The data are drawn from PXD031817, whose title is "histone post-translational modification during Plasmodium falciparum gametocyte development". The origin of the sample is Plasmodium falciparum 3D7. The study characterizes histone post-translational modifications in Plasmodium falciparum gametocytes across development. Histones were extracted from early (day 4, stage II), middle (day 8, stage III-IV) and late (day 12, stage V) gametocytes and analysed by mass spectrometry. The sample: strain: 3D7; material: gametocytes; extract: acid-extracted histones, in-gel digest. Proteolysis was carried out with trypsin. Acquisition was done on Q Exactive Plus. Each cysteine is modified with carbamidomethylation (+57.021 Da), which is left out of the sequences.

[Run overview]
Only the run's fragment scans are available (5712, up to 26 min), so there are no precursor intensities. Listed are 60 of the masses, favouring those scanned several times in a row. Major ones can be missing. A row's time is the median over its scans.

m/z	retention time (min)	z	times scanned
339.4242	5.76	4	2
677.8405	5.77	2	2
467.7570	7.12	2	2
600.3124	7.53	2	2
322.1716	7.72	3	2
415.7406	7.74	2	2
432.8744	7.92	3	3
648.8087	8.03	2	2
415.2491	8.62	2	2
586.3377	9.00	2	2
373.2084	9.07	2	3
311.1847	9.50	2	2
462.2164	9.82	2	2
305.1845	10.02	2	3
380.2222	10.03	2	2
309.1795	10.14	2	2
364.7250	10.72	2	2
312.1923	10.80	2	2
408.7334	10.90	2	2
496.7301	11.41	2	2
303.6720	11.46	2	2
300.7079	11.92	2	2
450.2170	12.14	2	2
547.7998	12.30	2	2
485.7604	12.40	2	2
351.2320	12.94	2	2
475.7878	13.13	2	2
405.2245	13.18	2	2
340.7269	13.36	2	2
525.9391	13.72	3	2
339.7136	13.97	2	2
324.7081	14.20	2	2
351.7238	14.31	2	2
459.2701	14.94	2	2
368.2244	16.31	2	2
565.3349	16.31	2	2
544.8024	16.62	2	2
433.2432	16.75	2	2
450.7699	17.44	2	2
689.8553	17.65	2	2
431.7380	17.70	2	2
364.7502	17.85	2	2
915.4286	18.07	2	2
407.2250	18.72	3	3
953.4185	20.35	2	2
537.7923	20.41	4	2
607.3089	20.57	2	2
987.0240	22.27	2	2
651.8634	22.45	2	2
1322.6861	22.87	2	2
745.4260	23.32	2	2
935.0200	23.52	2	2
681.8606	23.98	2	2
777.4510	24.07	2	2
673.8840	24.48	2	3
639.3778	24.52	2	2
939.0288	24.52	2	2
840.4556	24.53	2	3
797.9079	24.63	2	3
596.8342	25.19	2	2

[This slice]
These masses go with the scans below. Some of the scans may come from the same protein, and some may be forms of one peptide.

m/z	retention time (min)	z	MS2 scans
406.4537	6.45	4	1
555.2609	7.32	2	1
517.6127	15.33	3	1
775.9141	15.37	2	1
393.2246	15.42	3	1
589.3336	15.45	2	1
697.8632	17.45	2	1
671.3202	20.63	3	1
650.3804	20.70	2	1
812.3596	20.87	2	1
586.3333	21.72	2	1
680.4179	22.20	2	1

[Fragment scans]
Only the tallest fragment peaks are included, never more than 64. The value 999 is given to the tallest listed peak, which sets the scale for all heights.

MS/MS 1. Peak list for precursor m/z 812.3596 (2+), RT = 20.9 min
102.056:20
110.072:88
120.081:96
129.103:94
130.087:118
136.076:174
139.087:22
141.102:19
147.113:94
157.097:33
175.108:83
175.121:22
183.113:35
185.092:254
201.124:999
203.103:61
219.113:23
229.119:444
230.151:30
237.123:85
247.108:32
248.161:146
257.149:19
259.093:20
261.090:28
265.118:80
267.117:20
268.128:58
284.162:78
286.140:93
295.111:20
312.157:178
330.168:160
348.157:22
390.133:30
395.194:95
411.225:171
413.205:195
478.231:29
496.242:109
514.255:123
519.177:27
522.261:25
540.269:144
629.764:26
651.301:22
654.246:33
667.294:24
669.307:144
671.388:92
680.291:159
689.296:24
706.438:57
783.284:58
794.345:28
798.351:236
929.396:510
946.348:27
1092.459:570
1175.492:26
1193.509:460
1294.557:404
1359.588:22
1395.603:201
Peak identities:
  147.113 y1
  248.161 y2
  411.225 y3
  540.269 y4
  669.307 y5
  798.351 y6
  929.396 y7
  1092.459 y8
  1193.509 y9
  1294.557 y10
  1395.603 y11
  229.119 b2
  330.168 b3
  129.103 y1-H2O
  130.087 y1-NH3
  230.151 y2-H2O
  522.261 y4-H2O
  651.301 y5-H2O
  1175.492 y9-H2O
  689.296 y11-H2O++
  312.157 b3-H2O
  413.205 b4-H2O
  514.255 b5-H2O
  201.124 a2
  175.108 internal TT-CO
  185.092 internal TT-H2O
  203.103 internal TT
  237.123 internal TY-CO
  247.108 internal TY-H2O
  259.093 internal EE
  261.090 internal ME
  265.118 internal TY
  267.117 internal YM-CO
  295.111 internal YM
  390.133 internal MEE
  519.177 internal MEEE
  102.056 Imm-E
  136.076 Imm-Y
Top hit: DLTTTYMEEEYTK
Match probability: 99%
Protein: Osmiophilic body protein G377 (PF3D7_1250100, Q8I4T3)

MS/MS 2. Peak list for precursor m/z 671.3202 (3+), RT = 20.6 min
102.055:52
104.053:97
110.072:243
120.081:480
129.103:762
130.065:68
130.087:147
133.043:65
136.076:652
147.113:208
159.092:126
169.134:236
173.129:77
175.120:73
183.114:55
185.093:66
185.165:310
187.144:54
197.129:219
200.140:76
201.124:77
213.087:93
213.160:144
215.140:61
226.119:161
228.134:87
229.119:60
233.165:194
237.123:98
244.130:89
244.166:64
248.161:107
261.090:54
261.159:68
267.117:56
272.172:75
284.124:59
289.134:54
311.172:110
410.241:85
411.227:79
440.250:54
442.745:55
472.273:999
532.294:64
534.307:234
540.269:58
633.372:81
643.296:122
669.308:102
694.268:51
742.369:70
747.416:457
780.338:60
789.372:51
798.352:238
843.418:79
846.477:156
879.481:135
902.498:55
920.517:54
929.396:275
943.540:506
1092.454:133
Against scan 1, the neutral mass is about 388.23 Da heavier. Recurring here: that scan's y1, y2, y3, y4, y5, y6, y7 and y8.
Peak identities:
  147.113 y1
  248.161 y2
  411.227 y3
  540.269 y4
  669.308 y5
  798.352 y6
  929.396 y7
  1092.454 y8
  261.159 b2
  410.241 b7++
  920.517 b8
  129.103 y1-H2O
  130.087 y1-NH3
  780.338 y6-H2O
  244.130 b4-NH3++
  902.498 b8-H2O
  233.165 a2
  102.055 Imm-E
  104.053 Imm-M
  120.081 Imm-F
  136.076 Imm-Y
Top hit: FIKDLTTTYMEEEYTK
Match probability: 90%
Protein: Osmiophilic body protein G377 (PF3D7_1250100, Q8I4T3)

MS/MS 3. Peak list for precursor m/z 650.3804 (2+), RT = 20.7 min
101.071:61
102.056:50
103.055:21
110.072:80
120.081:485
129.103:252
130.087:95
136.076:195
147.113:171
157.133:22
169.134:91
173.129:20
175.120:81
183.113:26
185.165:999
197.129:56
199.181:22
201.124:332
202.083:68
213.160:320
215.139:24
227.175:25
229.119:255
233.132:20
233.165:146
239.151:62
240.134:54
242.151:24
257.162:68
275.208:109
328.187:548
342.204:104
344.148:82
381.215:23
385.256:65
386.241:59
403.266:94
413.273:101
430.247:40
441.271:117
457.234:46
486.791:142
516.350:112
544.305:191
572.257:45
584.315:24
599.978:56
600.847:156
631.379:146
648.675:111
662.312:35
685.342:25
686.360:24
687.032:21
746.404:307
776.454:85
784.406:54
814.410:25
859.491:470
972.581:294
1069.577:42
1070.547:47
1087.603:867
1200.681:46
Peak identities:
  147.113 y1
  275.208 y2
  403.266 y3
  516.350 y4
  631.379 y5
  746.404 y6
  859.491 y7
  430.247 y7++
  972.581 y8
  486.791 y8++
  1087.603 y9
  544.305 y9++
  1200.681 y10
  600.847 y10++
  213.160 b2
  328.187 b3
  441.271 b4
  784.406 b7
  129.103 y1-H2O
  130.087 y1-NH3
  385.256 y3-H2O
  386.241 y3-NH3
  185.165 a2
  413.273 a4
  199.181 internal IL-CO
  201.124 internal ID-CO
  227.175 internal IL
  229.119 internal ID
  242.151 internal IQ
  257.162 internal QK
  342.204 internal IDI
  344.148 internal LDD
  101.071 Imm-Q
Top hit: VIDILDDIQKK
Match probability: 99%
Protein: Osmiophilic body protein G377 (PF3D7_1250100, Q8I4T3)

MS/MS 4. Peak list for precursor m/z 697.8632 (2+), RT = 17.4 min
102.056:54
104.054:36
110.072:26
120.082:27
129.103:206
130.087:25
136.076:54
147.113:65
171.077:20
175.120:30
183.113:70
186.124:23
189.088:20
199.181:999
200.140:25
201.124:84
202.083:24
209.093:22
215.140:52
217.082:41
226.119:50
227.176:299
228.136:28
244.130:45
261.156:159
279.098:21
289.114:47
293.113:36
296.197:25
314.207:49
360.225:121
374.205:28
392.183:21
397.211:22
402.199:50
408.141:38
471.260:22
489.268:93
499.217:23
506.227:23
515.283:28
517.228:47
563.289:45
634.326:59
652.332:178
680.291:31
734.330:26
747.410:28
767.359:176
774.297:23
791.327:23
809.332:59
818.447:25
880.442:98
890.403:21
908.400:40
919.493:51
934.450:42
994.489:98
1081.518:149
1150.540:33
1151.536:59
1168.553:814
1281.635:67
Peak identities:
  147.113 y1
  261.156 y2
  360.225 y3
  489.268 y4
  652.332 y5
  767.359 y6
  880.442 y7
  994.489 y8
  1081.518 y9
  1168.553 y10
  1281.635 y11
  227.176 b2
  314.207 b3
  515.283 b5
  129.103 y1-H2O
  130.087 y1-NH3
  244.130 y2-NH3
  471.260 y4-H2O
  634.326 y5-H2O
  1150.540 y10-H2O
  296.197 b3-H2O
  199.181 a2
  183.113 internal IS-H2O
  200.140 internal NL-CO
  201.124 internal IS
  202.083 internal SN
  228.136 internal NL
  279.098 internal DY
  289.114 internal SSN
  293.113 internal YE
  392.183 internal LDY
  402.199 internal ISSN
  408.141 internal DYE
  506.227 internal NLDY
  102.056 Imm-E
  136.076 Imm-Y
Top hit: IISSNLDYEVNK
Match probability: 99%
Protein: Osmiophilic body protein G377 (PF3D7_1250100, Q8I4T3)

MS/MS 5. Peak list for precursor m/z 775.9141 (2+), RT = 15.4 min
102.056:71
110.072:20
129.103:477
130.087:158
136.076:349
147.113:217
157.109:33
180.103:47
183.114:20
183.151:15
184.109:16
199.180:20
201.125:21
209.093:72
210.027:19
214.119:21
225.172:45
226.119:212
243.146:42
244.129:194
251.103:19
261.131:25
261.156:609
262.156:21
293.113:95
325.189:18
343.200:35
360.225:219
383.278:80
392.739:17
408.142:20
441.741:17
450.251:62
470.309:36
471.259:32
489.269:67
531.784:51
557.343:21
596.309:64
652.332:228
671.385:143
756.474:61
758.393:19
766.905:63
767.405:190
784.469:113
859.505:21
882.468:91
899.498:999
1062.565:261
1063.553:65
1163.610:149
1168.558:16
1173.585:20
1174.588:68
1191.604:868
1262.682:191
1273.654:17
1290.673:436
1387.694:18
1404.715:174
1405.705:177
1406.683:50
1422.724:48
Compared with scan 4, the neutral mass is about 156.10 Da heavier. Recurring here: that scan's y1, y2, y3, y4, y5 and y10. Shifted by that mass: that scan's b2 to 383.278 (b3 here), b3 to 470.309 (b4 here), b5 to 671.385 (b6 here).
Peak identities:
  147.113 y1
  261.156 y2
  360.225 y3
  489.269 y4
  652.332 y5
  1168.558 y10
  383.278 b3
  470.309 b4
  557.343 b5
  671.385 b6
  784.469 b7
  392.739 b7++
  899.498 b8
  450.251 b8++
  1062.565 b9
  531.784 b9++
  1191.604 b10
  596.309 b10++
  1290.673 b11
  1404.715 b12
  129.103 y1-H2O
  130.087 y1-NH3
  243.146 y2-H2O
  244.129 y2-NH3
  343.200 y3-NH3
  471.259 y4-H2O
  882.468 b8-NH3
  441.741 b8-NH3++
  1173.585 b10-H2O
  1174.588 b10-NH3
  1273.654 b11-NH3
  1387.694 b12-NH3
  756.474 a7
  1163.610 a10
  1262.682 a11
  766.905 precursor-H2O++
  767.405 precursor-NH3++
  183.114 internal IS-H2O
  201.125 internal IS
  214.119 internal VN
  293.113 internal YE
  408.142 internal DYE
  102.056 Imm-E
  136.076 Imm-Y
Top hit: RIISSNLDYEVNK
Match probability: 99%
Protein: Osmiophilic body protein G377 (PF3D7_1250100, Q8I4T3)

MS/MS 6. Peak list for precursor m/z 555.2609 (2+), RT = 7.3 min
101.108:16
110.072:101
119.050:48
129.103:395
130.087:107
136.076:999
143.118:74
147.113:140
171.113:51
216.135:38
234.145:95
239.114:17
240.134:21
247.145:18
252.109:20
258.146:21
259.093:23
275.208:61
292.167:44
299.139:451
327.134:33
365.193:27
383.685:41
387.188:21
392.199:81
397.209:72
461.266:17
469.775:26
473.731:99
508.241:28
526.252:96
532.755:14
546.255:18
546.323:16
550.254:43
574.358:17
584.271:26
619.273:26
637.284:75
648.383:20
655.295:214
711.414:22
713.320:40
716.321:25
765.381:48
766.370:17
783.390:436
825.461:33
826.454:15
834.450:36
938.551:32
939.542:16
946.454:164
Peak identities:
  147.113 y1
  234.145 y2
  397.209 y3
  526.252 y4
  655.295 y5
  783.390 y6
  392.199 y6++
  946.454 y7
  473.731 y7++
  327.134 b2
  584.271 b4
  713.320 b5
  129.103 y1-H2O
  130.087 y1-NH3
  216.135 y2-H2O
  508.241 y4-H2O
  637.284 y5-H2O
  765.381 y6-H2O
  766.370 y6-NH3
  383.685 y6-NH3++
  299.139 a2
  546.255 precursor-H2O++
  240.134 internal KE-H2O
  258.146 internal KE
  259.093 internal EE
  292.167 internal YK
  387.188 internal KEE
  550.254 internal YKEE
  101.108 Imm-K
  136.076 Imm-Y
Top hit: YYKEEYSK
Match probability: 99%
Protein: Osmiophilic body protein G377 (PF3D7_1250100, Q8I4T3)

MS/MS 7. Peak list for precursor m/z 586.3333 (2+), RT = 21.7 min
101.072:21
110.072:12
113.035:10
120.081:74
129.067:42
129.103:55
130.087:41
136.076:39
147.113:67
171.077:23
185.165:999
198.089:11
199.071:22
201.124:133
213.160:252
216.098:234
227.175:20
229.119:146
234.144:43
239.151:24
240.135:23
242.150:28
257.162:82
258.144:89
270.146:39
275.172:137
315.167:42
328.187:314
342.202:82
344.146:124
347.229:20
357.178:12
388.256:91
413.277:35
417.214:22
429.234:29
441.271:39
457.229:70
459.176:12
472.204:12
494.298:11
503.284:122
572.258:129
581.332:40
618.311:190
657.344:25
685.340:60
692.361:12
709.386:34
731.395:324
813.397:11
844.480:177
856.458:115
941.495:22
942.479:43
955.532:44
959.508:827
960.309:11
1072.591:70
Relative to scan 3, this peptide measures about 128.09 Da lighter. Recurring here: that scan's b2, b3, b4 and y1. Shifted by that mass: scan 3's y3 to 275.172 (y2 here), y4 to 388.256 (y3 here), y5 to 503.284 (y4 here), y6 to 618.311 (y5 here), y7 to 731.395 (y6 here).
Peak identities:
  147.113 y1
  275.172 y2
  388.256 y3
  503.284 y4
  618.311 y5
  731.395 y6
  844.480 y7
  959.508 y8
  1072.591 y9
  213.160 b2
  328.187 b3
  441.271 b4
  129.103 y1-H2O
  130.087 y1-NH3
  257.162 y2-H2O
  258.144 y2-NH3
  941.495 y8-H2O
  942.479 y8-NH3
  185.165 a2
  413.277 a4
  201.124 internal ID-CO
  227.175 internal IL
  229.119 internal ID
  242.150 internal IQ
  342.202 internal IDI
  344.146 internal LDD
  357.178 internal DIQ
  457.229 internal DILD
  472.204 internal DDIQ
  101.072 Imm-Q
Top hit: VIDILDDIQK
Match probability: 99%
Protein: Osmiophilic body protein G377 (PF3D7_1250100, Q8I4T3)

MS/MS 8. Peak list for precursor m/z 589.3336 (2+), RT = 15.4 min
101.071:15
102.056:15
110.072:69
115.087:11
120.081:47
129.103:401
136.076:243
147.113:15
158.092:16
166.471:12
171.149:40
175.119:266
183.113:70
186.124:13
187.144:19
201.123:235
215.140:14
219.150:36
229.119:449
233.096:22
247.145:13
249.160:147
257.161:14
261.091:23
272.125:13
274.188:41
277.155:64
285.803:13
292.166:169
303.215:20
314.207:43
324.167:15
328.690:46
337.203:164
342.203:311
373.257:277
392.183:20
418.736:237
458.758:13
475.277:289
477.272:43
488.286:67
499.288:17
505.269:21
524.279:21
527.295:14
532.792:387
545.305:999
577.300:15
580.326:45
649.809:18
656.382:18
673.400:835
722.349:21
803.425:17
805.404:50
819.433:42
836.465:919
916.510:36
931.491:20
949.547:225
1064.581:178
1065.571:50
Peak identities:
  175.119 y1
  274.188 y2
  373.257 y3
  488.286 y4
  545.305 y5
  673.400 y6
  337.203 y6++
  836.465 y7
  418.736 y7++
  949.547 y8
  475.277 y8++
  1064.581 y9
  532.792 y9++
  229.119 b2
  342.203 b3
  505.269 b4
  805.404 b7
  158.092 y1-NH3
  257.161 y2-NH3
  527.295 y5-H2O
  328.690 y6-NH3++
  819.433 y7-NH3
  524.279 y9-NH3++
  201.123 a2
  314.207 a3
  477.272 a4
  580.326 precursor-H2O++
  186.124 internal KG
  249.160 internal IY-CO
  272.125 internal GDV
  277.155 internal IY
  292.166 internal YK
  392.183 internal DIY
  136.076 Imm-Y
Top hit: IDIYKGDVVR
Match probability: 99%
Protein: Osmiophilic body protein G377 (PF3D7_1250100, Q8I4T3)

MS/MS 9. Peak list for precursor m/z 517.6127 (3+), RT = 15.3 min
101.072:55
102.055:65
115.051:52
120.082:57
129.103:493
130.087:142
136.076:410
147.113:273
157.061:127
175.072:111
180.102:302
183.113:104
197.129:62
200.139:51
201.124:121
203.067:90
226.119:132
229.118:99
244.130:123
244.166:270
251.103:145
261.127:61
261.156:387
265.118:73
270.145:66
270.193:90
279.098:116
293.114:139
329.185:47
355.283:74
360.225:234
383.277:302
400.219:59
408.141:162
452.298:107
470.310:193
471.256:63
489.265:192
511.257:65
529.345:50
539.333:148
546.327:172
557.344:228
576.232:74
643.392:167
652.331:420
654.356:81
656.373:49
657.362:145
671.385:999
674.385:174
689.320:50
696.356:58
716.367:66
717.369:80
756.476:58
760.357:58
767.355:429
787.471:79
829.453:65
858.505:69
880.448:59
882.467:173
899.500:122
The same neutral mass as scan 5, in a different charge state and at about the same time. Shared peaks include scan 5's b5, b6, b8, y1, y2, y3, y4 and y5.
Peak identities:
  147.113 y1
  261.156 y2
  360.225 y3
  489.265 y4
  652.331 y5
  767.355 y6
  880.448 y7
  270.193 b2
  383.277 b3
  470.310 b4
  557.344 b5
  671.385 b6
  899.500 b8
  129.103 y1-H2O
  130.087 y1-NH3
  244.130 y2-NH3
  471.256 y4-H2O
  452.298 b4-H2O
  539.333 b5-H2O
  654.356 b6-NH3
  882.467 b8-NH3
  355.283 a3
  529.345 a5
  643.392 a6
  157.061 internal SS-H2O
  175.072 internal SS
  183.113 internal IS-H2O
  201.124 internal IS
  229.118 internal LD
  251.103 internal DY-CO
  265.118 internal YE-CO
  279.098 internal DY
  293.114 internal YE
  408.141 internal DYE
  102.055 Imm-E
  136.076 Imm-Y
Top hit: RIISSNLDYEVNK
Match probability: 99%
Protein: Osmiophilic body protein G377 (PF3D7_1250100, Q8I4T3)

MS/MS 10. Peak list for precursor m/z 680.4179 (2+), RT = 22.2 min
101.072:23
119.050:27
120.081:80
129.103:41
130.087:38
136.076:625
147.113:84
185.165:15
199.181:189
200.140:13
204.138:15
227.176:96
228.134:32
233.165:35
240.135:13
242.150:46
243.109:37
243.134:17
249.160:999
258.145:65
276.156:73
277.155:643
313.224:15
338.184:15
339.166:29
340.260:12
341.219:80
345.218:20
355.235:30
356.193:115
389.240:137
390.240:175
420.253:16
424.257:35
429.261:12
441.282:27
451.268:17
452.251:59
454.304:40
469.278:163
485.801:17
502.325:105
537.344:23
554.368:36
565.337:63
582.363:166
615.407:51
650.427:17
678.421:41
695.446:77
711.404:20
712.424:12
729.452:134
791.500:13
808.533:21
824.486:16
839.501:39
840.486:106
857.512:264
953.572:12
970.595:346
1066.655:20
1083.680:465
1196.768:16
Peak identities:
  147.113 y1
  276.156 y2
  389.240 y3
  502.325 y4
  615.407 y5
  729.452 y6
  857.512 y7
  429.261 y7++
  970.595 y8
  485.801 y8++
  1083.680 y9
  1196.768 y10
  277.155 b2
  390.240 b3
  129.103 y1-H2O
  130.087 y1-NH3
  258.145 y2-H2O
  712.424 y6-NH3
  839.501 y7-H2O
  420.253 y7-H2O++
  249.160 a2
  199.181 internal II-CO
  200.140 internal NL-CO
  227.176 internal II
  228.134 internal NL
  242.150 internal IQ
  243.109 internal QN
  243.134 internal IE
  340.260 internal III
  341.219 internal NLI
  355.235 internal IIQ
  356.193 internal IQN
  454.304 internal NLII
  469.278 internal IIQN
  101.072 Imm-Q
  136.076 Imm-Y
Top hit: YIIIQNLIIEK
Match probability: 99%
Protein: Osmiophilic body protein G377 (PF3D7_1250100, Q8I4T3)

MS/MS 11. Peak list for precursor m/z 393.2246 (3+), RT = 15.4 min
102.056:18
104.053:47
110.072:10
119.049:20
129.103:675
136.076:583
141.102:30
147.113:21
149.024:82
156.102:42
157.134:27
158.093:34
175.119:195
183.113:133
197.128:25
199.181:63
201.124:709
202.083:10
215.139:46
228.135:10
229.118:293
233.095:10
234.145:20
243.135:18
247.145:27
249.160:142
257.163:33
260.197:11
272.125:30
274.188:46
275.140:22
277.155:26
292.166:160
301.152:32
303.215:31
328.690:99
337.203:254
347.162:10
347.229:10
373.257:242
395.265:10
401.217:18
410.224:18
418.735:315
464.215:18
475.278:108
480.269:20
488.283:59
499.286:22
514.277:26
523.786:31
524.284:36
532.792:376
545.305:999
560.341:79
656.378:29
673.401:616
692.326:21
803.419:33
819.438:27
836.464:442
Same neutral mass as scan 8, in a different charge state and at about the same time. Recurring here: scan 8's y4, y5, y6, y6++, y7, y7++, y8++ and y9++.
Peak identities:
  175.119 y1
  274.188 y2
  373.257 y3
  488.283 y4
  545.305 y5
  673.401 y6
  337.203 y6++
  836.464 y7
  418.735 y7++
  475.278 y8++
  532.792 y9++
  229.118 b2
  158.093 y1-NH3
  257.163 y2-NH3
  656.378 y6-NH3
  328.690 y6-NH3++
  819.438 y7-NH3
  410.224 y7-NH3++
  523.786 y9-H2O++
  201.124 a2
  249.160 internal IY-CO
  272.125 internal GDV
  277.155 internal IY
  292.166 internal YK
  301.152 internal KGD
  464.215 internal YKGD
  136.076 Imm-Y
  524.284 y9-H2O++ 13C
Top hit: IDIYKGDVVR
Match probability: 99%
Protein: Osmiophilic body protein G377 (PF3D7_1250100, Q8I4T3)

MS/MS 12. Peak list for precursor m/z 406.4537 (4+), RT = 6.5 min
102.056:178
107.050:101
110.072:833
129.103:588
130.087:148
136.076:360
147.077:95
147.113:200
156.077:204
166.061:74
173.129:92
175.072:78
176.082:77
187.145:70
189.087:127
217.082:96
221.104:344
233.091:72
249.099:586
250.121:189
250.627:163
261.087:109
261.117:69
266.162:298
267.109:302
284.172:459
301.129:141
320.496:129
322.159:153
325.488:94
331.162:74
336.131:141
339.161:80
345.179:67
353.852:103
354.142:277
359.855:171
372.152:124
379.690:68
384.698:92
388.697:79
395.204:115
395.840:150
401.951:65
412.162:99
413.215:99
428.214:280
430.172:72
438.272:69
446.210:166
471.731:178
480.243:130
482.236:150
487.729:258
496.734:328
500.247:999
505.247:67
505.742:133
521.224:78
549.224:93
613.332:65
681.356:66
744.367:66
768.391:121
Peak identities:
  147.113 y1
  284.172 y2
  413.215 y3
  500.247 y4
  250.627 y4++
  613.332 y5
  267.109 b2
  430.172 b3
  505.742 b8++
  129.103 y1-H2O
  130.087 y1-NH3
  266.162 y2-H2O
  395.204 y3-H2O
  482.236 y4-H2O
  249.099 b2-H2O
  412.162 b3-H2O
  549.224 b4-H2O
  339.161 b5-H2O++
  388.697 b6-H2O++
  446.210 b7-H2O++
  496.734 b8-H2O++
  102.056 a1
  401.951 precursor-H2O++++
  189.087 internal DT-CO
  217.082 internal DT
  301.129 internal HY
  336.131 internal SEH-H2O
  354.142 internal SEH
  110.072 Imm-H
  136.076 Imm-Y
Top hit: EHYHKVDTISEHK
Match probability: 99%
Protein: Osmiophilic body protein G377 (PF3D7_1250100, Q8I4T3)

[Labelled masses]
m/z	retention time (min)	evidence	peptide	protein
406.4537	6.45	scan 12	EHYHKVDTISEHK	Osmiophilic body protein G377 (Q8I4T3)
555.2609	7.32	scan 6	YYKEEYSK	Osmiophilic body protein G377 (Q8I4T3)
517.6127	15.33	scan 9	RIISSNLDYEVNK	Osmiophilic body protein G377 (Q8I4T3)
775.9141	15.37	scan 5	RIISSNLDYEVNK	Osmiophilic body protein G377 (Q8I4T3)
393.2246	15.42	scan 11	IDIYKGDVVR	Osmiophilic body protein G377 (Q8I4T3)
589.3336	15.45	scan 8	IDIYKGDVVR	Osmiophilic body protein G377 (Q8I4T3)
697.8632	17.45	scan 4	IISSNLDYEVNK	Osmiophilic body protein G377 (Q8I4T3)
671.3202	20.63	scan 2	FIKDLTTTYMEEEYTK	Osmiophilic body protein G377 (Q8I4T3)
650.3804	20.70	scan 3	VIDILDDIQKK	Osmiophilic body protein G377 (Q8I4T3)
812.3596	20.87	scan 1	DLTTTYMEEEYTK	Osmiophilic body protein G377 (Q8I4T3)
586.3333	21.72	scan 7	VIDILDDIQK	Osmiophilic body protein G377 (Q8I4T3)
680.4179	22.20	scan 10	YIIIQNLIIEK	Osmiophilic body protein G377 (Q8I4T3)

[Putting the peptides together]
- Scans 1, 2, 3, 4, 5, 6, 7, 8, 9, 10, 11 and 12: 10 peptides of Osmiophilic body protein G377 (PF3D7_1250100, Q8I4T3). These scans cover residues 1174-1184, 1189-1209, 1244-1259, 1271-1278, 1281-1293 and 1297-1309 of its 3119 residues.